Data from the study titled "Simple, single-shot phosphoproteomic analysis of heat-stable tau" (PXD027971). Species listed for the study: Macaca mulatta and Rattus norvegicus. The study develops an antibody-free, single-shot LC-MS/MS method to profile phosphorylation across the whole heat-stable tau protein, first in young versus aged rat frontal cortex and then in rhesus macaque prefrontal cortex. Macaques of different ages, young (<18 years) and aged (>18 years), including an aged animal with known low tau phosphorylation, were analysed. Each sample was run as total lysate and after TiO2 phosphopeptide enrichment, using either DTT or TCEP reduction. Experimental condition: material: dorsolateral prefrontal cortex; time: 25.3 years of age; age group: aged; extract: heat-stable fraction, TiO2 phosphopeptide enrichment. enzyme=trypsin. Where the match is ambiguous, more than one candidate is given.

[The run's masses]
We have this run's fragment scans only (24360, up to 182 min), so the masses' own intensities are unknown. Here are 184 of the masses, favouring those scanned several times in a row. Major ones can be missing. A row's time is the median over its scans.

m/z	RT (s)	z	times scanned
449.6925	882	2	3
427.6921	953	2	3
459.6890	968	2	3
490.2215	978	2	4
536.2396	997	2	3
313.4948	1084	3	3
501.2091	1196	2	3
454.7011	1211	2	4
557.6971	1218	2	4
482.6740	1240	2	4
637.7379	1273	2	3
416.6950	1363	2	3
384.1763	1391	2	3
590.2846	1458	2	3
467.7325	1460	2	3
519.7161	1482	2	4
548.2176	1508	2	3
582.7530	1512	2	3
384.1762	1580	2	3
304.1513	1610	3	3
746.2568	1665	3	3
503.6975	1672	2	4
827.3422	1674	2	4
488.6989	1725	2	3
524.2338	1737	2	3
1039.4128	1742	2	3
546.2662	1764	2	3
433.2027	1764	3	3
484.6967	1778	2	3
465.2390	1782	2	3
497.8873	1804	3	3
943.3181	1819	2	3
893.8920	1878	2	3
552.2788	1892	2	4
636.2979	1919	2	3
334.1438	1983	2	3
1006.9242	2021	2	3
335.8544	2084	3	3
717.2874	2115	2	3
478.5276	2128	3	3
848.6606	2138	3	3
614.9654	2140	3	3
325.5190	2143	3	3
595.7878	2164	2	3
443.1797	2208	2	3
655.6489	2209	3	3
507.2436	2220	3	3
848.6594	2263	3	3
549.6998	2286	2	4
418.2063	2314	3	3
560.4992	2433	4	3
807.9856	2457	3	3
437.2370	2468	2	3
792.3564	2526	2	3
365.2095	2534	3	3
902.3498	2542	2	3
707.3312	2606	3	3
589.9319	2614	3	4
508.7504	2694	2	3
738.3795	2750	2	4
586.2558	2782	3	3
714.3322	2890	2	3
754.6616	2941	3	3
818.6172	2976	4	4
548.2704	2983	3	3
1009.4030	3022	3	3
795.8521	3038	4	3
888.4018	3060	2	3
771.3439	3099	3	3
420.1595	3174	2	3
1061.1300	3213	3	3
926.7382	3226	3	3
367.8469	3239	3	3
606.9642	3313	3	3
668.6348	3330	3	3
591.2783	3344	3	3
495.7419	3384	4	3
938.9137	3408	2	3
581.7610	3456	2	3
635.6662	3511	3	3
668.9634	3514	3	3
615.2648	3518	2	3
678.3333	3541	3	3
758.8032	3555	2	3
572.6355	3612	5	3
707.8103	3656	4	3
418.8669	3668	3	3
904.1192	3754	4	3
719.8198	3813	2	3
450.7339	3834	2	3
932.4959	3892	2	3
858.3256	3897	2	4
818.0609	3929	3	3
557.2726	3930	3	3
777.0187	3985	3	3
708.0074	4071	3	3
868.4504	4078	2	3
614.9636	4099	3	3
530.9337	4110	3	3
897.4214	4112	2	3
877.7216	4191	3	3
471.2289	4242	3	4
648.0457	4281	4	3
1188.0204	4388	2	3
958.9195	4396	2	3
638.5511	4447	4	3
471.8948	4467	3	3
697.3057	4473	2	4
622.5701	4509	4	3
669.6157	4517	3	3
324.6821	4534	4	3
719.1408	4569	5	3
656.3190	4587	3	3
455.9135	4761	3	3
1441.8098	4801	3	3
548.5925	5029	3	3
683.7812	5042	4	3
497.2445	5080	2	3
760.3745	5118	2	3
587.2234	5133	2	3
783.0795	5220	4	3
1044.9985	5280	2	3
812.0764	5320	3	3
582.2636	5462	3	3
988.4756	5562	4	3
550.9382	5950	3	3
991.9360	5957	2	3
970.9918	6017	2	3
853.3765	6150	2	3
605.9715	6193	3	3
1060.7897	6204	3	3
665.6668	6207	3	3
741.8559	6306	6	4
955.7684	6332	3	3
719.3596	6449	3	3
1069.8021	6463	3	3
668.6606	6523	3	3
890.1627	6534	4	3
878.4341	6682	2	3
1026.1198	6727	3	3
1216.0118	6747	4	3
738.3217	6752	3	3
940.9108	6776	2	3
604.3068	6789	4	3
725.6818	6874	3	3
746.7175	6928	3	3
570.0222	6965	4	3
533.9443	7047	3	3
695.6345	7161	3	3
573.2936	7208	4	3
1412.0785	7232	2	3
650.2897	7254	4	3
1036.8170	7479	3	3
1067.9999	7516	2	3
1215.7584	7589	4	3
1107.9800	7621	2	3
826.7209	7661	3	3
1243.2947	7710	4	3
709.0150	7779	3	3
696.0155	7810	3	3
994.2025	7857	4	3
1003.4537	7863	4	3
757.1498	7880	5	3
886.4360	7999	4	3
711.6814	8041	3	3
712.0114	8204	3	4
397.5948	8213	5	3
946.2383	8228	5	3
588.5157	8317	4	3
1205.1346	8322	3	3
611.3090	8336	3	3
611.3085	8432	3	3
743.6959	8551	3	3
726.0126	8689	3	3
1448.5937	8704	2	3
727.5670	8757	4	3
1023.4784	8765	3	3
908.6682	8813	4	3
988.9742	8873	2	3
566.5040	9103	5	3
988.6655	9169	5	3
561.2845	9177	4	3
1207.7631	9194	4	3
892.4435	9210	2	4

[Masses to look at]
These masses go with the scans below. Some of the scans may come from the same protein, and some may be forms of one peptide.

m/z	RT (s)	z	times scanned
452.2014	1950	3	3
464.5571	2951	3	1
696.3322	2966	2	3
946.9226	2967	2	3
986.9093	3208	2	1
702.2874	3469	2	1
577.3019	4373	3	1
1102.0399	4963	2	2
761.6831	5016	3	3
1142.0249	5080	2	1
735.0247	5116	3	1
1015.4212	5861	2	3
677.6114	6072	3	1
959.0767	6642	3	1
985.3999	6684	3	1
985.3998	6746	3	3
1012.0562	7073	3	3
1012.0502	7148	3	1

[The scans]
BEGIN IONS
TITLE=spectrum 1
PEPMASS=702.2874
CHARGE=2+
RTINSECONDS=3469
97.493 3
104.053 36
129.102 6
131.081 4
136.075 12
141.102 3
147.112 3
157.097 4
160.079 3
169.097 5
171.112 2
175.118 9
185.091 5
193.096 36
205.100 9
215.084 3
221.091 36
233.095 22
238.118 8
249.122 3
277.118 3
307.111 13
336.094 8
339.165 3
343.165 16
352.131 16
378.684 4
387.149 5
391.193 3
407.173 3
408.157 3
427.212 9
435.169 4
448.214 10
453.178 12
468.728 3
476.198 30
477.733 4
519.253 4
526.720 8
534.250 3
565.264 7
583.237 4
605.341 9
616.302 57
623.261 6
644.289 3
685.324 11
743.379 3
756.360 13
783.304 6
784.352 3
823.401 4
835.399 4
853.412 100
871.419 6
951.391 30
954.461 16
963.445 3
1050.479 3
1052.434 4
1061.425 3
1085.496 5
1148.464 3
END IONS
Peptide: GYMTPAS[+79.9663]PAGSER [confident, 99%]
From: Bassoon presynaptic cytomatrix protein (BSN, F7G7A7)
Ions assigned: {"104.053": "M immonium", "136.075": "Y immonium", "141.102": "internal-PA-CO", "169.097": "internal-PA", "175.118": "y1", "193.096": "a2", "205.100": "internal-MT-CO", "215.084": "internal-MT-H2O", "221.091": "b2", "233.095": "internal-MT", "336.094": "internal-PAS[+79.9663]", "343.165": "y7-H3PO4++", "352.131": "b3", "378.684": "y8-H3PO4++", "391.193": "y3", "427.212": "y9-H3PO4++", "435.169": "b4-H2O", "448.214": "y4", "453.178": "b4", "476.198": "y9++", "477.733": "y10-H3PO4++", "519.253": "y5", "526.720": "y10++", "583.237": "y11-H2O++", "616.302": "y6", "685.324": "y7-H3PO4", "756.360": "y8-H3PO4", "783.304": "y7", "853.412": "y9-H3PO4", "951.391": "y9", "954.461": "y10-H3PO4", "1052.434": "y10", "1085.496": "y11-H3PO4"}

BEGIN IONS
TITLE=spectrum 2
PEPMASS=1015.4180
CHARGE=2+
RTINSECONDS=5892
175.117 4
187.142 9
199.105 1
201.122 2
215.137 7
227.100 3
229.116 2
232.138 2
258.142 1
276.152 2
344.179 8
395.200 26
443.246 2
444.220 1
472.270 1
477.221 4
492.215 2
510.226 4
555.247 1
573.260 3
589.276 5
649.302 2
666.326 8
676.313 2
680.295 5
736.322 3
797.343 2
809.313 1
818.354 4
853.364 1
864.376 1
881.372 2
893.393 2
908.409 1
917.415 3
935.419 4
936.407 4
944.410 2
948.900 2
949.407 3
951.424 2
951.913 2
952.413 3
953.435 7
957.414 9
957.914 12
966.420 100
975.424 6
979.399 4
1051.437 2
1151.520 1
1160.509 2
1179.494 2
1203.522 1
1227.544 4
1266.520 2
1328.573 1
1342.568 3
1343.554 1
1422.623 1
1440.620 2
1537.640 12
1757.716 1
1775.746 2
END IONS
Peptide: GLGS[+79.9663]FEYQDTADRDYGR [confident, 99%]
From: Bassoon presynaptic cytomatrix protein (BSN, F7G7A7)
Ions assigned: {"175.117": "y1", "232.138": "y2", "395.200": "y3", "444.220": "b5-H3PO4", "477.221": "y8++", "492.215": "y4-H2O", "510.226": "y4", "573.260": "b6-H3PO4", "649.302": "y5-NH3", "666.326": "y5", "680.295": "y11++", "736.322": "b7-H3PO4", "809.313": "b14-H2O++", "818.354": "y13++", "864.376": "b8-H3PO4", "881.372": "y15-H3PO4++", "935.419": "y8-H2O", "936.407": "y8-NH3", "953.435": "y8", "966.420": "precursor-H3PO4++", "979.399": "b9-H3PO4", "1051.437": "y9-NH3", "1179.494": "y10-NH3", "1266.520": "b12-H3PO4", "1422.623": "b13-H3PO4", "1537.640": "b14-H3PO4", "1757.716": "b16-H3PO4"}

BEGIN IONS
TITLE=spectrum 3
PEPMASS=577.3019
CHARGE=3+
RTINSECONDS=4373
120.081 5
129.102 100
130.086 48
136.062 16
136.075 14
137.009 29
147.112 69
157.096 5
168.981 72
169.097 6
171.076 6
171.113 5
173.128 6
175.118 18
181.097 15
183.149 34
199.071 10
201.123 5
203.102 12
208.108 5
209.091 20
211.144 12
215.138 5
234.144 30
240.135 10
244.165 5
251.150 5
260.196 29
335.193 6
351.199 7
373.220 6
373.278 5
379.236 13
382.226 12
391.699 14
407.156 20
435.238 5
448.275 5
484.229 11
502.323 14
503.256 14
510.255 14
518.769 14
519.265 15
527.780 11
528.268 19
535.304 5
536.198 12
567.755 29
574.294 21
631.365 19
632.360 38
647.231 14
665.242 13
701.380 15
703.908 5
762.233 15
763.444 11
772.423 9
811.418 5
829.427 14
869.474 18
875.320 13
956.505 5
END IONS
Peptide: PLKLHSSPAS[+79.9663]PSLTSK [confident, 99%]
From: Bassoon presynaptic cytomatrix protein (BSN, F7G7A7)
Ions assigned: {"129.102": "y1-H2O", "130.086": "y1-NH3", "147.112": "y1", "183.149": "a2", "211.144": "b2", "234.144": "y2", "335.193": "y3", "373.220": "b7-H2O++", "382.226": "b7++", "435.238": "y9-H3PO4++", "448.275": "y4", "484.229": "y9++", "535.304": "y5", "632.360": "y6", "701.380": "y7-H3PO4", "763.444": "b7", "772.423": "y8-H3PO4", "869.474": "y9-H3PO4", "956.505": "y10-H3PO4"}

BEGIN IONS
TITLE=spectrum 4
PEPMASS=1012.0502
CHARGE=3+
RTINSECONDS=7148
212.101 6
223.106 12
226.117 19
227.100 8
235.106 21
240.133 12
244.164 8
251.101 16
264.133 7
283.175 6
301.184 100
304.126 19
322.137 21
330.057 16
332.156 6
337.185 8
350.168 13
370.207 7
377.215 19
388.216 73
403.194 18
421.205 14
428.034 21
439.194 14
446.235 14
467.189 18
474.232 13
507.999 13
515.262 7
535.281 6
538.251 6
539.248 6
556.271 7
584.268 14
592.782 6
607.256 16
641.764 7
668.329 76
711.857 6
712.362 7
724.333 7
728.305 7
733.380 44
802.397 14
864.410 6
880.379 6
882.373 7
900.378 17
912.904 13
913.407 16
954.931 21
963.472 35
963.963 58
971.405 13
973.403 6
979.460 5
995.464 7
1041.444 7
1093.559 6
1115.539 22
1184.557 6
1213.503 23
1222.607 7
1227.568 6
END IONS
Peptide: AYSYVAS[+79.9663]SS[+79.9663]PPLSPSS[+79.9663]PSES[+79.9663]PTFSPGK [unlikely, 25%] or AYSYVASS[+79.9663]S[+79.9663]PPLSPSS[+79.9663]PSES[+79.9663]PTFSPGK [unlikely, 20%] or AYSYVAS[+79.9663]SS[+79.9663]PPLS[+79.9663]PSSPSES[+79.9663]PTFSPGK [unlikely, 15%] or AYSYVASS[+79.9663]S[+79.9663]PPLS[+79.9663]PSSPSES[+79.9663]PTFSPGK [unlikely, 10%]
From: Bassoon presynaptic cytomatrix protein (BSN, F7G7A7), if the peptide is right
Ions assigned (first sequence): {"223.106": "internal-YS-CO", "235.106": "b2", "251.101": "internal-YS", "283.175": "y3-H2O", "301.184": "y3", "304.126": "b3-H2O", "322.137": "b3", "332.156": "internal-FSP", "350.168": "internal-SYV", "370.207": "y4-H2O", "388.216": "y4", "421.205": "internal-SYVA", "467.189": "b4-H2O", "535.281": "y5", "556.271": "a5", "584.268": "b5", "607.256": "y11++", "641.764": "y12-H3PO4++", "733.380": "y7", "802.397": "y8-H3PO4", "882.373": "y8-H2O", "900.378": "y8", "1213.503": "y11"}

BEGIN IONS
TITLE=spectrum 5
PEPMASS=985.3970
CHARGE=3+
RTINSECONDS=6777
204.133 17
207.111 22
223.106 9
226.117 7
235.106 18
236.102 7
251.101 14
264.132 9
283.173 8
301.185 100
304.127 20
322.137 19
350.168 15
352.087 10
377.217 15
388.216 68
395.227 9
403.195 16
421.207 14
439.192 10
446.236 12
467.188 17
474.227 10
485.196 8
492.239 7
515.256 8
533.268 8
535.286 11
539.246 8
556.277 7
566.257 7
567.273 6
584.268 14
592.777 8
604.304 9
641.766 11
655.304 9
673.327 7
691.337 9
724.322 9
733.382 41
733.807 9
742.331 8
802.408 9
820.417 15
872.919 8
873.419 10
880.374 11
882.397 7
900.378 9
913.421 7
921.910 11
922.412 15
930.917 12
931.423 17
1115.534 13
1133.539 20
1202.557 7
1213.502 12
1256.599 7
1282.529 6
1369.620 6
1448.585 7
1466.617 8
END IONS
Peptide: AYSYVASSS[+79.9663]PPLSPS[+79.9663]S[+79.9663]PSESPTFSPGK [possible, 55%] or AYSYVASS[+79.9663]SPPLSPSS[+79.9663]PSES[+79.9663]PTFSPGK [unlikely, 15%] or AYSYVASS[+79.9663]SPPLSPS[+79.9663]S[+79.9663]PSESPTFSPGK [unlikely, 10%] or AYSYVASS[+79.9663]SPPLS[+79.9663]PSS[+79.9663]PSESPTFSPGK [unlikely, 5%]
From: Bassoon presynaptic cytomatrix protein (BSN, F7G7A7)
Ions assigned (first sequence): {"204.133": "y2", "207.111": "a2", "223.106": "internal-YS-CO", "235.106": "b2", "251.101": "internal-YS", "283.173": "y3-H2O", "301.185": "y3", "304.127": "b3-H2O", "322.137": "b3", "350.168": "internal-SYV", "352.087": "internal-SS[+79.9663]P", "388.216": "y4", "395.227": "internal-PPLS", "421.207": "internal-SYVA", "467.188": "b4-H2O", "485.196": "b4", "535.286": "y5", "566.257": "b5-H2O", "567.273": "y11++", "584.268": "b5", "641.766": "y12-H2O++", "655.304": "b6", "724.322": "b7-H2O", "733.382": "y7", "733.807": "y14-H3PO4++", "742.331": "b7", "802.408": "y8-H2O", "820.417": "y8", "882.397": "y17-H3PO4++", "930.917": "y18-H3PO4++", "931.423": "y18-H3PO4++ isotope", "1115.534": "y11-H2O", "1133.539": "y11", "1202.557": "y12-H3PO4", "1282.529": "y12-H2O", "1466.617": "y14-H3PO4"}

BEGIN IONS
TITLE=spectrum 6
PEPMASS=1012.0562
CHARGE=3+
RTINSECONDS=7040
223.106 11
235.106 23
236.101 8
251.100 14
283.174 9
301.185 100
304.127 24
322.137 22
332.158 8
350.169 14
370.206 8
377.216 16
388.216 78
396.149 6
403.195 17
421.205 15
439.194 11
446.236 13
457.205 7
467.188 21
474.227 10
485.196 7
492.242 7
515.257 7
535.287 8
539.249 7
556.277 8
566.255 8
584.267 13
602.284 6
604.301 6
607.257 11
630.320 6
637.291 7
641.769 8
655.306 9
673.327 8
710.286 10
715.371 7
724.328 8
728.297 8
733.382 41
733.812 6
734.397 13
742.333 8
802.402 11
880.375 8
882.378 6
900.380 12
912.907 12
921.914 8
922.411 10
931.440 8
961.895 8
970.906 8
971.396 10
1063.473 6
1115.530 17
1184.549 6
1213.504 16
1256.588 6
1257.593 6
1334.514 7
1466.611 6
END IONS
Peptide: AYSYVASS[+79.9663]SPPLS[+79.9663]PSS[+79.9663]PSES[+79.9663]PTFSPGK [possible, 60%] or AYSYVASSS[+79.9663]PPLS[+79.9663]PS[+79.9663]SPSES[+79.9663]PTFSPGK [unlikely, 25%]
From: Bassoon presynaptic cytomatrix protein (BSN, F7G7A7)
Ions assigned (first sequence): {"223.106": "internal-YS-CO", "235.106": "b2", "251.100": "internal-YS", "283.174": "y3-H2O", "301.185": "y3", "304.127": "b3-H2O", "322.137": "b3", "332.158": "internal-FSP", "350.169": "internal-SYV", "370.206": "y4-H2O", "388.216": "y4", "421.205": "internal-SYVA", "457.205": "a4", "467.188": "b4-H2O", "485.196": "b4", "535.287": "y5", "566.255": "b5-H2O", "584.267": "b5", "607.257": "y11++", "637.291": "b6-H2O", "641.769": "y12-H3PO4++", "655.306": "b6", "715.371": "y7-H2O", "724.328": "b7-H2O", "733.382": "y7", "733.812": "y14-H3PO4++", "742.333": "b7", "802.402": "y8-H3PO4", "900.380": "y8", "931.440": "y9-H3PO4", "970.906": "y18-H3PO4++", "1115.530": "y11-H3PO4", "1213.504": "y11", "1466.611": "y14-H3PO4"}

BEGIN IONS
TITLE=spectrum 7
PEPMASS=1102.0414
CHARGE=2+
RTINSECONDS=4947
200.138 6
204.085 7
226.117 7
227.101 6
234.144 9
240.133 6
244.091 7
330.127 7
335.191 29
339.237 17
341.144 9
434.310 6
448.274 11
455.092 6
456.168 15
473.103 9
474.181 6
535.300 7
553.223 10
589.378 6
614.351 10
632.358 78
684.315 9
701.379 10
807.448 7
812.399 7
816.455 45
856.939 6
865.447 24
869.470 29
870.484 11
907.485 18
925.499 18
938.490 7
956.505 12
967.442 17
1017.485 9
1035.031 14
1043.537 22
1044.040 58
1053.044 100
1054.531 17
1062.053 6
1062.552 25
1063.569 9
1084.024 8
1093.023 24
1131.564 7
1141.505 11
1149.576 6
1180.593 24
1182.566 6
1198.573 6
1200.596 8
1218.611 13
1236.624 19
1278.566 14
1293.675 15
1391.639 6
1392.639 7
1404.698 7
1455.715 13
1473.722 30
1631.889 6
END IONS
Compared with scan 3, this peptide measures about 473.18 Da heavier. The peaks in common include scan 3's y2, y3, y4, y5 and y6. Moved by the same mass: that scan's b2 to 684.315 (b6 here), b7 to 1236.624 (b11 here).
Peptide: ETQDPLKLHSSPAS[+79.9663]PSLTSK [confident, 99%]
From: Bassoon presynaptic cytomatrix protein (BSN, F7G7A7)
Ions assigned: {"234.144": "y2", "244.091": "internal-QD", "335.191": "y3", "339.237": "internal-PLK", "341.144": "b3-H2O", "448.274": "y4", "456.168": "b4-H2O", "474.181": "b4", "535.300": "y5", "553.223": "b5-H2O", "589.378": "internal-PLKLH", "614.351": "y6-H2O", "632.358": "y6", "684.315": "b6", "701.379": "y7-H3PO4", "812.399": "b7", "816.455": "y16-H3PO4++", "856.939": "y16-NH3++", "865.447": "y16++", "869.470": "y9-H3PO4", "907.485": "b8-H2O", "925.499": "b8", "956.505": "y10-H3PO4", "967.442": "y9", "1043.537": "y11-H3PO4", "1053.044": "precursor-H3PO4++", "1062.552": "b9", "1093.023": "precursor-H2O++", "1131.564": "b10-H2O", "1141.505": "y11", "1149.576": "b10", "1180.593": "y12-H3PO4", "1218.611": "b11-H2O", "1236.624": "b11", "1278.566": "y12", "1293.675": "y13-H3PO4", "1391.639": "y13", "1392.639": "y13 isotope", "1404.698": "b13", "1473.722": "b14-H3PO4", "1631.889": "y16-H3PO4"}

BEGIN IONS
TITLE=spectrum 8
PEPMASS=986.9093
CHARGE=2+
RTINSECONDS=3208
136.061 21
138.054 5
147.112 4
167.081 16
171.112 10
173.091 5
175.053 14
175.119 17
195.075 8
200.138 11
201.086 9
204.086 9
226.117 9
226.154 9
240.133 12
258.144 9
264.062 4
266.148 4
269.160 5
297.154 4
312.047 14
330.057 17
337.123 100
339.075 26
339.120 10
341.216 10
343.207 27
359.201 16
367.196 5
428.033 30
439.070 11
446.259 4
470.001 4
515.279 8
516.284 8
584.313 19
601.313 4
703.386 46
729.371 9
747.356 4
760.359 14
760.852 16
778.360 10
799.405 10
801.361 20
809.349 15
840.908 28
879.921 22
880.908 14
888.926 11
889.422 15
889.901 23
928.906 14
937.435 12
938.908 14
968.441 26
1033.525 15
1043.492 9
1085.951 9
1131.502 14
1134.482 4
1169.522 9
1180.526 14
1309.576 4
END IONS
Peptide: EKPLS[+79.9663]AS[+79.9663]DGEGGTPQPSR [probable, 90%]
From: Bassoon presynaptic cytomatrix protein (BSN, F7G7A7)
Ions assigned: {"175.119": "y1", "240.133": "b2-H2O", "258.144": "b2", "359.201": "y3", "584.313": "y5", "799.405": "y8", "809.349": "y16-H3PO4++", "968.441": "y10-NH3", "1169.522": "y12-H3PO4"}

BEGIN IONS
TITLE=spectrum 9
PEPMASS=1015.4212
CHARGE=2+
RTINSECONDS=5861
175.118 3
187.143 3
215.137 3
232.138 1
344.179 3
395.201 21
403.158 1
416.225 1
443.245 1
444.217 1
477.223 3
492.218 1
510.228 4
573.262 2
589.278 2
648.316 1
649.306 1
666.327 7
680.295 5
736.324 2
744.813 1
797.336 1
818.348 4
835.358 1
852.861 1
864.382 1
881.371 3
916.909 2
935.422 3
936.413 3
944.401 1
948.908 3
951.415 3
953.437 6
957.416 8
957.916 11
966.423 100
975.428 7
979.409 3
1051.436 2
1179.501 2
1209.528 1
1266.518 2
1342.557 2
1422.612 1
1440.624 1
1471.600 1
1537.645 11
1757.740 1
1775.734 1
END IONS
The same precursor as scan 2. The peaks in common include scan 2's y2, y3, y4, y5, y8, y8++, y11++ and y13++.
Peptide: GLGS[+79.9663]FEYQDTADRDYGR [confident, 99%]
From: Bassoon presynaptic cytomatrix protein (BSN, F7G7A7)
Ions assigned: {"175.118": "y1", "232.138": "y2", "395.201": "y3", "444.217": "b5-H3PO4", "477.223": "y8++", "492.218": "y4-H2O", "510.228": "y4", "573.262": "b6-H3PO4", "648.316": "y5-H2O", "649.306": "y5-NH3", "666.327": "y5", "680.295": "y11++", "736.324": "b7-H3PO4", "744.813": "y12++", "818.348": "y13++", "835.358": "y7-NH3", "852.861": "y14-H3PO4++", "864.382": "b8-H3PO4", "881.371": "y15-H3PO4++", "935.422": "y8-H2O", "936.413": "y8-NH3", "953.437": "y8", "966.423": "precursor-H3PO4++", "979.409": "b9-H3PO4", "1051.436": "y9-NH3", "1179.501": "y10-NH3", "1266.518": "b12-H3PO4", "1342.557": "y11-NH3", "1422.612": "b13-H3PO4", "1471.600": "y12-NH3", "1537.645": "b14-H3PO4", "1757.740": "b16-H3PO4"}

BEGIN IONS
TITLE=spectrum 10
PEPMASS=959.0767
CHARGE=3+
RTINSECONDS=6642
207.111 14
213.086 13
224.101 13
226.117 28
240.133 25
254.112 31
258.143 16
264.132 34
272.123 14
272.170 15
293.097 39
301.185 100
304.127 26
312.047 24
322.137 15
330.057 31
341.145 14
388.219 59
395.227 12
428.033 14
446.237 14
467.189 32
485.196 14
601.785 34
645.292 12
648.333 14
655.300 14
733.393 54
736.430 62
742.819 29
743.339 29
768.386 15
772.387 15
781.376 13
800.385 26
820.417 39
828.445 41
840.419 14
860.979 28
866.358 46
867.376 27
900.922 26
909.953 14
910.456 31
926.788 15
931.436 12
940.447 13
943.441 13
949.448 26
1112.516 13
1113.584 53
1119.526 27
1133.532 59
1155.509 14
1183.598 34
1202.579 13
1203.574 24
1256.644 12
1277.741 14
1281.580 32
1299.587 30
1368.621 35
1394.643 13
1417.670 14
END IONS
Peptide: AYSYVASSS[+79.9663]PPLSPSS[+79.9663]PSESPTFSPGK picked at isotope +1 [possible, 40%] or AYSYVASSSPPLS[+79.9663]PSS[+79.9663]PSESPTFSPGK picked at isotope +1 [unlikely, 25%] or AYSYVASS[+79.9663]SPPLSPSS[+79.9663]PSESPTFSPGK picked at isotope +1 [unlikely, 10%] or AYSYVAS[+79.9663]SSPPLSPSS[+79.9663]PSESPTFSPGK picked at isotope +1 [unlikely, 10%]
From: Bassoon presynaptic cytomatrix protein (BSN, F7G7A7)
Ions assigned (first sequence): {"207.111": "a2", "240.133": "internal-VAS-H2O", "254.112": "internal-SPS-H2O", "258.143": "internal-VAS", "272.123": "internal-SPS", "301.185": "y3", "304.127": "b3-H2O", "322.137": "b3", "388.219": "y4", "395.227": "internal-PPLS", "467.189": "b4-H2O", "485.196": "b4", "601.785": "y12-H3PO4++", "645.292": "y13-H3PO4++", "655.300": "b6", "733.393": "y7", "742.819": "y14++", "820.417": "y8", "931.436": "y9-H2O", "949.448": "y9", "1133.532": "y11", "1202.579": "y12-H3PO4", "1203.574": "y12-H3PO4 isotope"}

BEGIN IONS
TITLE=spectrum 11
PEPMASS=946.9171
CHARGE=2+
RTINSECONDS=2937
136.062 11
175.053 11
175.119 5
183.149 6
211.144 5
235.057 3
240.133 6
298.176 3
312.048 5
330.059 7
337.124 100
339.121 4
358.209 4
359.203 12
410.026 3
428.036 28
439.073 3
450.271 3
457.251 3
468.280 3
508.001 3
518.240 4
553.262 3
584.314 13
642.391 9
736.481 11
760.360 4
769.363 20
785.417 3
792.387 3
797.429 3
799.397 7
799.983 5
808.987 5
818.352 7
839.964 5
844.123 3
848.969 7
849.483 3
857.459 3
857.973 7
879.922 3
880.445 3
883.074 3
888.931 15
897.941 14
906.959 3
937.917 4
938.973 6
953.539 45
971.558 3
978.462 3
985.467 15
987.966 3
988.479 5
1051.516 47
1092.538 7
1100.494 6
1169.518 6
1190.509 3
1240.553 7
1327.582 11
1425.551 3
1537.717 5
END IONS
Compared with scan 8, this peptide measures about 79.98 Da lighter. Shared peaks include that scan's y1, y3, y5 and y8.
Peptide: EKPLSAS[+79.9663]DGEGGTPQPSR [probable, 85%] or EKPLS[+79.9663]ASDGEGGTPQPSR [unlikely, 5%]
From: Bassoon presynaptic cytomatrix protein (BSN, F7G7A7)
Ions assigned (first sequence): {"175.119": "y1", "240.133": "b2-H2O", "298.176": "internal-PLS", "359.203": "y3", "450.271": "b4-H2O", "468.280": "b4", "584.314": "y5", "769.363": "y16-H3PO4++", "799.397": "y8", "818.352": "y16++", "897.941": "precursor-H3PO4++", "937.917": "precursor-H2O++", "985.467": "y10", "1100.494": "y11", "1169.518": "y12-H3PO4", "1240.553": "y13-H3PO4", "1327.582": "y14-H3PO4", "1425.551": "y14", "1537.717": "y16-H3PO4"}

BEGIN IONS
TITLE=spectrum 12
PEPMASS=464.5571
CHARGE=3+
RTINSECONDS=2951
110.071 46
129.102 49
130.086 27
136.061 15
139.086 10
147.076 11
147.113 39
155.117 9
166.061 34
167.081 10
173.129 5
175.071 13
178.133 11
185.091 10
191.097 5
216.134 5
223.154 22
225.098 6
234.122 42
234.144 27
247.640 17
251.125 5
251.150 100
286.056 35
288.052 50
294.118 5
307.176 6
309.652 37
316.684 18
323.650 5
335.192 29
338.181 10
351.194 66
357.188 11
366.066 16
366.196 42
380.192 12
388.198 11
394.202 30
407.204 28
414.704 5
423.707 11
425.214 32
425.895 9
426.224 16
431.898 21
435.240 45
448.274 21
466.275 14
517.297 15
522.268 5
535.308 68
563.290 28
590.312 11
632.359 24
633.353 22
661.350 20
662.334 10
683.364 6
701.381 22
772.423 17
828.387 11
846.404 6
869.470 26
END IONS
Against scan 3, this peptide measures about 338.23 Da lighter. Recurring here: that scan's y1, y2, y3, y4, y5 and y6. Moved by the same mass: that scan's b7 to 425.214 (b4 here).
Peptide: LHSSPAS[+79.9663]PSLTSK [confident, 99%]
From: Bassoon presynaptic cytomatrix protein (BSN, F7G7A7)
Ions assigned: {"110.071": "H immonium", "129.102": "y1-H2O", "130.086": "y1-NH3", "147.076": "internal-SS-CO", "147.113": "y1", "167.081": "internal-SP-H2O", "175.071": "internal-SS", "185.091": "internal-SP", "216.134": "y2-H2O", "223.154": "a2", "225.098": "internal-HS", "234.144": "y2", "251.150": "b2", "316.684": "y6++", "335.192": "y3", "338.181": "b3", "351.194": "y7-H3PO4++", "380.192": "b8-H3PO4++", "407.204": "b4-H2O", "423.707": "b9-H3PO4++", "425.214": "b4", "431.898": "precursor-H3PO4+++", "435.240": "y9-H3PO4++", "448.274": "y4", "517.297": "y5-H2O", "522.268": "b5", "535.308": "y5", "632.359": "y6", "701.381": "y7-H3PO4", "772.423": "y8-H3PO4", "846.404": "b9-H3PO4", "869.470": "y9-H3PO4"}

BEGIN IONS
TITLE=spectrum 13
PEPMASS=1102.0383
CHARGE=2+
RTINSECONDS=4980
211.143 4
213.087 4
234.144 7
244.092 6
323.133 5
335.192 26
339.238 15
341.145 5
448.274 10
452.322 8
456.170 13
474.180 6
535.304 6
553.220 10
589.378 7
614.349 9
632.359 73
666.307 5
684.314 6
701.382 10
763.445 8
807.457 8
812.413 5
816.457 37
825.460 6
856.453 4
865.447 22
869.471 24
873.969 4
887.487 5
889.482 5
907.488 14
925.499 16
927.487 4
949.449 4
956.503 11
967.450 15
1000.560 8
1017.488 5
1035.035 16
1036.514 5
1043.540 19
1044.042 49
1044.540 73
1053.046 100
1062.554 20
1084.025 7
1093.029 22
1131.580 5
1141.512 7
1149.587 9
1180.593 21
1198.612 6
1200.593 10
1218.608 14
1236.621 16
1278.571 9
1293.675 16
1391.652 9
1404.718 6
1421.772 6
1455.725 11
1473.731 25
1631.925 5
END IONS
Same precursor as scan 7. The peaks in common include that scan's y4, y5, y6, y9, y11, y12, y13 and y16++.
Peptide: ETQDPLKLHSSPAS[+79.9663]PSLTSK [confident, 99%]
From: Bassoon presynaptic cytomatrix protein (BSN, F7G7A7)
Ions assigned: {"211.143": "internal-PL", "213.087": "b2-H2O", "234.144": "y2", "244.092": "internal-QD", "335.192": "y3", "339.238": "internal-PLK", "341.145": "b3-H2O", "448.274": "y4", "452.322": "internal-PLKL", "456.170": "b4-H2O", "474.180": "b4", "535.304": "y5", "553.220": "b5-H2O", "589.378": "internal-PLKLH", "614.349": "y6-H2O", "632.359": "y6", "666.307": "b6-H2O", "684.314": "b6", "701.382": "y7-H3PO4", "812.413": "b7", "816.457": "y16-H3PO4++", "865.447": "y16++", "869.471": "y9-H3PO4", "873.969": "y17-H3PO4++", "907.488": "b8-H2O", "925.499": "b8", "956.503": "y10-H3PO4", "967.450": "y9", "1043.540": "y11-H3PO4", "1044.540": "b9-H2O", "1053.046": "precursor-H3PO4++", "1062.554": "b9", "1093.029": "precursor-H2O++", "1131.580": "b10-H2O", "1141.512": "y11", "1149.587": "b10", "1180.593": "y12-H3PO4", "1218.608": "b11-H2O", "1236.621": "b11", "1278.571": "y12", "1293.675": "y13-H3PO4", "1391.652": "y13", "1404.718": "b13", "1421.772": "y14-H3PO4", "1473.731": "b14-H3PO4"}

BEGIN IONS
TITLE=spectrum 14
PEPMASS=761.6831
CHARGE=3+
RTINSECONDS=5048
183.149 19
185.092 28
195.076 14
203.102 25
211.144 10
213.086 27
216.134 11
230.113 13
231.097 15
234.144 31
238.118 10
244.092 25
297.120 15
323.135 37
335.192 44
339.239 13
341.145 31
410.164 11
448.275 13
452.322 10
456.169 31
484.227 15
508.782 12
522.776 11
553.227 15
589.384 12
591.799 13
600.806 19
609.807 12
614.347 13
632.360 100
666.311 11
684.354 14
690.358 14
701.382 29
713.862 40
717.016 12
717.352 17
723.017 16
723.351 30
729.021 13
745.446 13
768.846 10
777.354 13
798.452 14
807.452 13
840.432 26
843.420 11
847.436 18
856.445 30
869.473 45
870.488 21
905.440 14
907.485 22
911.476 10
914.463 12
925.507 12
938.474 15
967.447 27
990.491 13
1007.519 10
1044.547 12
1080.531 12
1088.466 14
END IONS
Against scan 7, this peptide measures about 79.96 Da heavier. Shared peaks include scan 7's y2, y3, y4, y6 and y9.
Peptide: ETQDPLKLHSS[+79.9663]PAS[+79.9663]PSLTSK [likely, 75%] or ETQDPLKLHS[+79.9663]SPAS[+79.9663]PSLTSK [unlikely, 10%]
From: Bassoon presynaptic cytomatrix protein (BSN, F7G7A7)
Ions assigned (first sequence): {"183.149": "internal-PL-CO", "185.092": "internal-PS", "203.102": "a2", "211.144": "internal-PL", "213.086": "b2-H2O", "216.134": "y2-H2O", "230.113": "internal-TQ", "231.097": "b2", "234.144": "y2", "244.092": "internal-QD", "335.192": "y3", "339.239": "internal-PLK", "341.145": "b3-H2O", "448.275": "y4", "452.322": "internal-PLKL", "456.169": "b4-H2O", "484.227": "y9++", "522.776": "b9-H2O++", "553.227": "b5-H2O", "589.384": "internal-PLKLH", "609.807": "b11-H3PO4++", "614.347": "y6-H2O", "632.360": "y6", "666.311": "b6-H2O", "701.382": "y7-H3PO4", "729.021": "precursor-H3PO4+++", "777.354": "b14-H3PO4++", "856.445": "y16-H3PO4++", "869.473": "y9-H3PO4", "907.485": "b8-H2O", "967.447": "y9", "1044.547": "b9-H2O"}

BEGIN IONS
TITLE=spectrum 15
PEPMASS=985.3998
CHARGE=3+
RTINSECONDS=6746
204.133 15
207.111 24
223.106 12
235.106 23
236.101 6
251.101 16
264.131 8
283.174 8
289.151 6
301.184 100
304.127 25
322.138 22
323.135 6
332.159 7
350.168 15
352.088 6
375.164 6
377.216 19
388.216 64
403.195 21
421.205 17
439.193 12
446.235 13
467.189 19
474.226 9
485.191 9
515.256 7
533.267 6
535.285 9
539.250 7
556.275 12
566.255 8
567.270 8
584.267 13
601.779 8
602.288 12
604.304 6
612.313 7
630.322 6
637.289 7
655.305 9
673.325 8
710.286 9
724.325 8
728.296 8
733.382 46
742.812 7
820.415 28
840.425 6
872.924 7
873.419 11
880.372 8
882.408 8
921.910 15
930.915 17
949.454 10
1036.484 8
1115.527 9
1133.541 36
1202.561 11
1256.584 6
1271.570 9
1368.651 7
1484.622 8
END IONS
Peptide: AYSYVASSS[+79.9663]PPLS[+79.9663]PSS[+79.9663]PSESPTFSPGK [likely, 70%] or AYSYVASS[+79.9663]SPPLS[+79.9663]PSS[+79.9663]PSESPTFSPGK [unlikely, 15%] or AYSYVAS[+79.9663]SSPPLS[+79.9663]PSS[+79.9663]PSESPTFSPGK [unlikely, 10%]
From: Bassoon presynaptic cytomatrix protein (BSN, F7G7A7)
Ions assigned (first sequence): {"204.133": "y2", "207.111": "a2", "223.106": "internal-YS-CO", "235.106": "b2", "251.101": "internal-YS", "283.174": "y3-H2O", "301.184": "y3", "304.127": "b3-H2O", "322.138": "b3", "332.159": "internal-FSP", "350.168": "internal-SYV", "352.088": "internal-SS[+79.9663]P", "388.216": "y4", "421.205": "internal-SYVA", "467.189": "b4-H2O", "535.285": "y5", "556.275": "a5", "566.255": "b5-H2O", "567.270": "y11++", "584.267": "b5", "601.779": "y12-H3PO4++", "637.289": "b6-H2O", "655.305": "b6", "724.325": "b7-H2O", "733.382": "y7", "742.812": "y14++", "820.415": "y8", "930.915": "y18-H3PO4++", "949.454": "y9", "1036.484": "y10", "1115.527": "y11-H2O", "1133.541": "y11", "1202.561": "y12-H3PO4", "1484.622": "y14"}

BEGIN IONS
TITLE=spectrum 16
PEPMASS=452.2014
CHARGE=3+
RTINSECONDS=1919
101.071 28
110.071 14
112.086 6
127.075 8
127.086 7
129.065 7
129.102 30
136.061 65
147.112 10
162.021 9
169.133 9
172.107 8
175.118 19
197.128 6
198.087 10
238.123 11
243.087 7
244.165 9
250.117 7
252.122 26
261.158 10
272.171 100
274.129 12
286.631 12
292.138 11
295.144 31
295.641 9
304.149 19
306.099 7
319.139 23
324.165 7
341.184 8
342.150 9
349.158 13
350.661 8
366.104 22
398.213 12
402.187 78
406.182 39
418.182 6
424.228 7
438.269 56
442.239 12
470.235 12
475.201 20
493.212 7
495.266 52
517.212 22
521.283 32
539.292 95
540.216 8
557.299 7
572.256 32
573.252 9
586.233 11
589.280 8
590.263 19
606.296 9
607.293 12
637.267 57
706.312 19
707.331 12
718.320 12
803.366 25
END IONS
Peptide: GPHGGPSQPTS[+79.9663]PR [probable, 90%] or GPHGGPSQPT[+79.9663]SPR [unlikely, 5%]
From: Bassoon presynaptic cytomatrix protein (BSN, F7G7A7)
Ions assigned (first sequence): {"101.071": "Q immonium", "110.071": "H immonium", "112.086": "R-NH3 immonium", "127.086": "a2", "175.118": "y1", "252.122": "b6++", "272.171": "y2", "274.129": "b3-H2O", "286.631": "b7-H2O++", "292.138": "b3", "295.641": "b7++", "319.139": "y5++", "349.158": "b4", "350.661": "b8-H2O++", "366.104": "internal-PTS[+79.9663]", "406.182": "b5", "442.239": "y4-H3PO4", "539.292": "y5-H3PO4", "540.216": "y4", "572.256": "b7-H2O", "590.263": "b7", "637.267": "y5", "718.320": "b8"}

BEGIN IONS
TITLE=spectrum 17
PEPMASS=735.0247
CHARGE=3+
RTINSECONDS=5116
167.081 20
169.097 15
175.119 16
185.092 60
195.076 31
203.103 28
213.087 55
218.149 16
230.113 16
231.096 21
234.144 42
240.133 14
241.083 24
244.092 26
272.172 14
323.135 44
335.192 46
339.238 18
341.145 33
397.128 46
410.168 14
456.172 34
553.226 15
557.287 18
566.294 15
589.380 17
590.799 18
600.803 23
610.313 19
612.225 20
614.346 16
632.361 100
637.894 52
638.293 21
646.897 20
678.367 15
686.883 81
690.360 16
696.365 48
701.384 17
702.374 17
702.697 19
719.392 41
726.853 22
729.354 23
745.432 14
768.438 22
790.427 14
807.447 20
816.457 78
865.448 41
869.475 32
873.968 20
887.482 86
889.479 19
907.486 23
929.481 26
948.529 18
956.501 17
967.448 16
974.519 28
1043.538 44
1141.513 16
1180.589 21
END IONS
Same neutral mass as scan 13, at another charge, but 2 min later. A modification may sit on another residue here, which would move the fragments between the two sites. The peaks in common include scan 13's y2, y3, y6, y11 and y16++.
Peptide: ETQDPLKLHSS[+79.9663]PASPSLTSK [possible, 55%] or ETQDPLKLHS[+79.9663]SPASPSLTSK [possible, 45%]
From: Bassoon presynaptic cytomatrix protein (BSN, F7G7A7)
Ions assigned (first sequence): {"167.081": "internal-SP-H2O", "169.097": "internal-PA", "185.092": "internal-SP", "203.103": "a2", "213.087": "b2-H2O", "230.113": "internal-TQ", "231.096": "b2", "234.144": "y2", "244.092": "internal-QD", "335.192": "y3", "339.238": "internal-PLK", "341.145": "b3-H2O", "456.172": "b4-H2O", "553.226": "b5-H2O", "566.294": "b10-H2O++", "589.380": "internal-PLKLH", "590.799": "y12-H3PO4++", "614.346": "y6-H2O", "632.361": "y6", "701.384": "y7-H2O", "719.392": "y7", "729.354": "precursor-NH3+++", "790.427": "y8", "816.457": "y16-H3PO4++", "865.448": "y16++", "869.475": "y9-H2O", "873.968": "y17-H3PO4++", "887.482": "y9", "907.486": "b8-H2O", "956.501": "y10-H3PO4", "1043.538": "y11-H3PO4", "1141.513": "y11", "1180.589": "y12-H3PO4"}

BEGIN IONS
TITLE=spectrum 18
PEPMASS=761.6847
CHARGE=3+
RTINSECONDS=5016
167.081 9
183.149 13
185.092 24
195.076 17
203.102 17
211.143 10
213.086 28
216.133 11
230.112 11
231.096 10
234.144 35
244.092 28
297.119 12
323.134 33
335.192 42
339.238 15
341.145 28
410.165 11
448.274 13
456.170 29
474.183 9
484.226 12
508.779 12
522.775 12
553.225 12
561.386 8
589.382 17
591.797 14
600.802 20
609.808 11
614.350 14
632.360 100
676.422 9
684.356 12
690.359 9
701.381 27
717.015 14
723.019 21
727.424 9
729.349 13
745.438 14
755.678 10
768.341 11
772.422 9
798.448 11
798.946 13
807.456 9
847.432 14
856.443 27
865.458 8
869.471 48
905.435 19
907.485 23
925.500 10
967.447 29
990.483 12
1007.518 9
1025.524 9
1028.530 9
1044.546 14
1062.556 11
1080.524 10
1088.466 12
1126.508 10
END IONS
Against scan 7, the neutral mass is about 79.96 Da heavier. Shared peaks include that scan's b4, b8, b9, y2, y3, y4, y6 and y9. Moved by the same mass, divided by the ion's charge: that scan's y16++ to 905.435.
Peptide: ETQDPLKLHSS[+79.9663]PAS[+79.9663]PSLTSK [probable, 85%] or ETQDPLKLHS[+79.9663]SPAS[+79.9663]PSLTSK [unlikely, 10%]
From: Bassoon presynaptic cytomatrix protein (BSN, F7G7A7)
Ions assigned (first sequence): {"167.081": "internal-PS-H2O", "183.149": "internal-PL-CO", "185.092": "internal-PS", "203.102": "a2", "211.143": "internal-PL", "213.086": "b2-H2O", "216.133": "y2-H2O", "230.112": "internal-TQ", "231.096": "b2", "234.144": "y2", "244.092": "internal-QD", "335.192": "y3", "339.238": "internal-PLK", "341.145": "b3-H2O", "448.274": "y4", "456.170": "b4-H2O", "474.183": "b4", "484.226": "y9++", "522.775": "b9-H2O++", "553.225": "b5-H2O", "589.382": "internal-PLKLH", "609.808": "b11-H3PO4++", "614.350": "y6-H2O", "632.360": "y6", "701.381": "y7-H3PO4", "755.678": "precursor-H2O+++", "772.422": "y8-H3PO4", "856.443": "y16-H3PO4++", "869.471": "y9-H3PO4", "905.435": "y16++", "907.485": "b8-H2O", "925.500": "b8", "967.447": "y9", "1044.546": "b9-H2O", "1062.556": "b9"}

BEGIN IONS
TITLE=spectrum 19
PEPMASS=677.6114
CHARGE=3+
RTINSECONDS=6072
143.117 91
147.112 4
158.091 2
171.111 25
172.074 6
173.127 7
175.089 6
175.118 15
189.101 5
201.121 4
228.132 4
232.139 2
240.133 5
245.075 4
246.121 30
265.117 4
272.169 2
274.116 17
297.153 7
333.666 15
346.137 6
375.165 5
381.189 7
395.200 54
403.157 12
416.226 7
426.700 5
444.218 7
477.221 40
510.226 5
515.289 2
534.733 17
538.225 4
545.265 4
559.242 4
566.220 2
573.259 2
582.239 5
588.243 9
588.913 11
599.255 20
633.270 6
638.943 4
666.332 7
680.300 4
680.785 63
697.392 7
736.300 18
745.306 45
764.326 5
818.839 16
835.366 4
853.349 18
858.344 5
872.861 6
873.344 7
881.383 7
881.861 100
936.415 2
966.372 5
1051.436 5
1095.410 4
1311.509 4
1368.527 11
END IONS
Peptide: GLGS[+79.9663]FEYQDTADRDYGR picked at isotope +1 [probable, 95%]
From: Bassoon presynaptic cytomatrix protein (BSN, F7G7A7)
Ions assigned: {"143.117": "a2", "158.091": "y1-NH3", "171.111": "b2", "175.118": "y1", "228.132": "b3", "232.139": "y2", "297.153": "b4-H3PO4", "333.666": "y5++", "395.200": "y3", "426.700": "y7++", "444.218": "b5-H3PO4", "477.221": "y8++", "510.226": "y4", "534.733": "y9++", "573.259": "b6-H3PO4", "666.332": "y5", "680.300": "y11++", "736.300": "y12-NH3++", "764.326": "y6-NH3", "835.366": "y7-NH3", "936.415": "y8-NH3", "1051.436": "y9-NH3"}

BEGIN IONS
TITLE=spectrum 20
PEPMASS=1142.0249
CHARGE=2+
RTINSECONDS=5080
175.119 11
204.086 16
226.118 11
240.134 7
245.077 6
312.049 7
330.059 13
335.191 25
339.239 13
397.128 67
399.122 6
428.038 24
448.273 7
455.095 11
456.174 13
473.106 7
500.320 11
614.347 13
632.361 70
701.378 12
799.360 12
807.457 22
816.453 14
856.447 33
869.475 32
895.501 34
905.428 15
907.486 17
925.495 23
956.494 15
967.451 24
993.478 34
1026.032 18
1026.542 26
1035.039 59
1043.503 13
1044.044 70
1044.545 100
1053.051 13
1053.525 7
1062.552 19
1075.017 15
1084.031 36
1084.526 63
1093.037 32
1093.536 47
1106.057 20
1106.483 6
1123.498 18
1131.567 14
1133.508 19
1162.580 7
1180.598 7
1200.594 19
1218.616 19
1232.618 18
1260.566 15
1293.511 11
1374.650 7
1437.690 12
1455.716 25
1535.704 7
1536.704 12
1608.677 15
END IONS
Peptide: ETQDPLKLHS[+79.9663]SPAS[+79.9663]PSLTSK [possible, 45%] or ETQDPLKLHSS[+79.9663]PAS[+79.9663]PSLTSK [possible, 45%]
From: Bassoon presynaptic cytomatrix protein (BSN, F7G7A7)
Ions assigned (first sequence): {"335.191": "y3", "339.239": "internal-PLK", "448.273": "y4", "456.174": "b4-H2O", "614.347": "y6-H2O", "632.361": "y6", "701.378": "y7-H3PO4", "799.360": "y7", "856.447": "y16-H3PO4++", "869.475": "y9-H3PO4", "905.428": "y16++", "907.486": "b8-H2O", "925.495": "b8", "956.494": "y10-H3PO4", "967.451": "y9", "1044.545": "b9-H2O", "1062.552": "b9", "1093.037": "precursor-H3PO4++", "1093.536": "precursor-H3PO4++ isotope", "1123.498": "y11-H3PO4", "1131.567": "b10-H3PO4", "1133.508": "precursor-NH3++", "1218.616": "b11-H3PO4", "1260.566": "y12-H3PO4"}

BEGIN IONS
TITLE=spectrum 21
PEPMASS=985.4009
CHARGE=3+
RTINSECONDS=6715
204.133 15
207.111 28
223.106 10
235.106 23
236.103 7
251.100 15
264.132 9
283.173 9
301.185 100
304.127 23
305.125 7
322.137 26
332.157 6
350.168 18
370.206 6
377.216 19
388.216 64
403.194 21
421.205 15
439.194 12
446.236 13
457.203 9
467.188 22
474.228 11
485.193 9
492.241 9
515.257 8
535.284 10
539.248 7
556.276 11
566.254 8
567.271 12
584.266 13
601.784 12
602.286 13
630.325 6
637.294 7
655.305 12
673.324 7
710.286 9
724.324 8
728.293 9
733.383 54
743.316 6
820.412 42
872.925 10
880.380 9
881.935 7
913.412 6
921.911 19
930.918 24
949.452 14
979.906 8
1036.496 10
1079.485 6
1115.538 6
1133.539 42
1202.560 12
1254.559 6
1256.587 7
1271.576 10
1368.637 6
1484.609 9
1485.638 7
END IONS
Peptide: AYSYVASSS[+79.9663]PPLS[+79.9663]PSS[+79.9663]PSESPTFSPGK [probable, 95%]
From: Bassoon presynaptic cytomatrix protein (BSN, F7G7A7)
Ions assigned: {"204.133": "y2", "207.111": "a2", "223.106": "internal-YS-CO", "235.106": "b2", "251.100": "internal-YS", "283.173": "y3-H2O", "301.185": "y3", "304.127": "b3-H2O", "322.137": "b3", "332.157": "internal-FSP", "350.168": "internal-SYV", "370.206": "y4-H2O", "388.216": "y4", "421.205": "internal-SYVA", "467.188": "b4-H2O", "535.284": "y5", "556.276": "a5", "566.254": "b5-H2O", "567.271": "y11++", "584.266": "b5", "601.784": "y12-H3PO4++", "602.286": "y12-H3PO4++ isotope", "637.294": "b6-H2O", "655.305": "b6", "724.324": "b7-H2O", "733.383": "y7", "820.412": "y8", "930.918": "y18-H3PO4++", "949.452": "y9", "979.906": "y18++", "1115.538": "y11-H2O", "1133.539": "y11", "1202.560": "y12-H3PO4", "1484.609": "y14"}

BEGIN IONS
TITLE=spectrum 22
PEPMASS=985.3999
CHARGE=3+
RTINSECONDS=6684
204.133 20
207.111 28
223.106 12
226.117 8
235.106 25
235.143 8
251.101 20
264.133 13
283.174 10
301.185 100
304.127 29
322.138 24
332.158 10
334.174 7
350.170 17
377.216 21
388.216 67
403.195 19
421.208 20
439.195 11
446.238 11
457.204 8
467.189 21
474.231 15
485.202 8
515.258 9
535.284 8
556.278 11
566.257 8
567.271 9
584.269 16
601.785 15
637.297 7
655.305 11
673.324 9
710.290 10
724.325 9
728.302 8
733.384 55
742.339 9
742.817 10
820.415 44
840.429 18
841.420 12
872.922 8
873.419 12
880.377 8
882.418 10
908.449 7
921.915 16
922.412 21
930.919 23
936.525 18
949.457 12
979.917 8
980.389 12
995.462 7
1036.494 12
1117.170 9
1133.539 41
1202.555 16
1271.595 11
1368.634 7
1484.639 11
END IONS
Same precursor as scan 21. A modification may sit on another residue here, which would move the fragments between the two sites. The peaks in common include scan 21's y4, y5, y7, y8, y9, y11, y11++ and y18++.
Peptide: AYSYVASS[+79.9663]SPPLS[+79.9663]PSS[+79.9663]PSESPTFSPGK [probable, 90%] or AYSYVASSS[+79.9663]PPLS[+79.9663]PS[+79.9663]SPSESPTFSPGK [unlikely, 5%]
From: Bassoon presynaptic cytomatrix protein (BSN, F7G7A7)
Ions assigned (first sequence): {"204.133": "y2", "207.111": "a2", "223.106": "internal-YS-CO", "235.106": "b2", "251.101": "internal-YS", "283.174": "y3-H2O", "301.185": "y3", "304.127": "b3-H2O", "322.138": "b3", "332.158": "internal-FSP", "334.174": "internal-YVA", "350.170": "internal-SYV", "388.216": "y4", "421.208": "internal-SYVA", "457.204": "a4", "467.189": "b4-H2O", "485.202": "b4", "535.284": "y5", "556.278": "a5", "566.257": "b5-H2O", "567.271": "y11++", "584.269": "b5", "601.785": "y12-H3PO4++", "637.297": "b6-H2O", "655.305": "b6", "724.325": "b7-H2O", "733.384": "y7", "742.339": "b7", "742.817": "y14++", "820.415": "y8", "930.919": "y18-H3PO4++", "949.457": "y9", "979.917": "y18++", "1036.494": "y10", "1133.539": "y11", "1202.555": "y12-H3PO4"}

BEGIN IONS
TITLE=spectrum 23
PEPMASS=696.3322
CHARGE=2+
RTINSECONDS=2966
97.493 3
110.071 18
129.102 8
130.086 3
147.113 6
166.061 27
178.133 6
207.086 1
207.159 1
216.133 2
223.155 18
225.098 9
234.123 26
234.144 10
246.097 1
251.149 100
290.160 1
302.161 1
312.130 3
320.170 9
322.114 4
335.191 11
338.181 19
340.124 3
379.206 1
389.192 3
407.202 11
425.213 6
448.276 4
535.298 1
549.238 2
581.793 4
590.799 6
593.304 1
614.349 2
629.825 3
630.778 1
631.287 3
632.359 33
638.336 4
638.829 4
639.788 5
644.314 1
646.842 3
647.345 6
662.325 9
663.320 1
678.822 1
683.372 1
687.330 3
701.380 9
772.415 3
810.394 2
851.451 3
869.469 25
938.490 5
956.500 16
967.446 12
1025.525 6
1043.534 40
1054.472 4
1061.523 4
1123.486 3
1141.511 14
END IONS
The same neutral mass as scan 12, in a different charge state and at about the same time. The peaks in common include scan 12's b2, b3, b4, y1, y2, y3, y4 and y6.
Peptide: LHSSPAS[+79.9663]PSLTSK [confident, 99%]
From: Bassoon presynaptic cytomatrix protein (BSN, F7G7A7)
Ions assigned: {"110.071": "H immonium", "129.102": "y1-H2O", "130.086": "y1-NH3", "147.113": "y1", "207.086": "internal-HS-H2O", "216.133": "y2-H2O", "223.155": "a2", "225.098": "internal-HS", "234.144": "y2", "251.149": "b2", "312.130": "internal-HSS", "320.170": "b3-H2O", "335.191": "y3", "338.181": "b3", "407.202": "b4-H2O", "425.213": "b4", "448.276": "y4", "590.799": "y12-H3PO4++", "593.304": "b6", "614.349": "y6-H2O", "630.778": "y12-H2O++", "632.359": "y6", "639.788": "y12++", "647.345": "precursor-H3PO4++", "662.325": "b7-H3PO4", "687.330": "precursor-H2O++", "701.380": "y7-H3PO4", "772.415": "y8-H3PO4", "869.469": "y9-H3PO4", "956.500": "y10-H3PO4", "967.446": "y9", "1043.534": "y11-H3PO4", "1054.472": "y10", "1141.511": "y11"}

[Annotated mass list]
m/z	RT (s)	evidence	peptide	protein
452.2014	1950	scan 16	GPHGGPSQPTS[+79.9663]PR (site uncertain)	BSN
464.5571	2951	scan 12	LHSSPAS[+79.9663]PSLTSK	BSN
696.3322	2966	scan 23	LHSSPAS[+79.9663]PSLTSK	BSN
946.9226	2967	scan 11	EKPLSAS[+79.9663]DGEGGTPQPSR (site uncertain)	BSN
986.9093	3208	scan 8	EKPLS[+79.9663]AS[+79.9663]DGEGGTPQPSR	BSN
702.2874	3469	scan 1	GYMTPAS[+79.9663]PAGSER	BSN
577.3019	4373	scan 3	PLKLHSSPAS[+79.9663]PSLTSK	BSN
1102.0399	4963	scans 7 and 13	ETQDPLKLHSSPAS[+79.9663]PSLTSK	BSN
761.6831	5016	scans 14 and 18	ETQDPLKLHSS[+79.9663]PAS[+79.9663]PSLTSK (site uncertain)	BSN
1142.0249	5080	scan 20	ETQDPLKLHS[+79.9663]SPAS[+79.9663]PSLTSK (site uncertain)	BSN
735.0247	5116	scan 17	ETQDPLKLHSS[+79.9663]PASPSLTSK (site uncertain)	BSN
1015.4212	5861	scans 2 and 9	GLGS[+79.9663]FEYQDTADRDYGR	BSN
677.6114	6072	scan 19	GLGS[+79.9663]FEYQDTADRDYGR picked at isotope +1	BSN
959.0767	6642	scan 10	AYSYVASSS[+79.9663]PPLSPSS[+79.9663]PSESPTFSPGK picked at isotope +1 (site uncertain)	BSN
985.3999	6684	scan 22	AYSYVASS[+79.9663]SPPLS[+79.9663]PSS[+79.9663]PSESPTFSPGK (site uncertain)	BSN
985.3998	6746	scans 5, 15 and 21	AYSYVASSS[+79.9663]PPLS[+79.9663]PSS[+79.9663]PSESPTFSPGK	BSN
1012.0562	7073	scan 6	AYSYVASS[+79.9663]SPPLS[+79.9663]PSS[+79.9663]PSES[+79.9663]PTFSPGK (site uncertain)	BSN
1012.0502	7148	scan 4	AYSYVAS[+79.9663]SS[+79.9663]PPLSPSS[+79.9663]PSES[+79.9663]PTFSPGK (only a guess)	BSN, if the peptide is right

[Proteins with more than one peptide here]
- Scans 1, 2, 3, 5, 6, 7, 8, 9, 10, 11, 12, 13, 14, 15, 16, 17, 18, 19, 20, 21, 22 and 23: 8 peptides of Bassoon presynaptic cytomatrix protein (BSN, F7G7A7). These scans cover residues 990-1019, 1129-1148, 1176-1188 and 1231-1275 of its 3722 residues. Scan 4 may belong here too.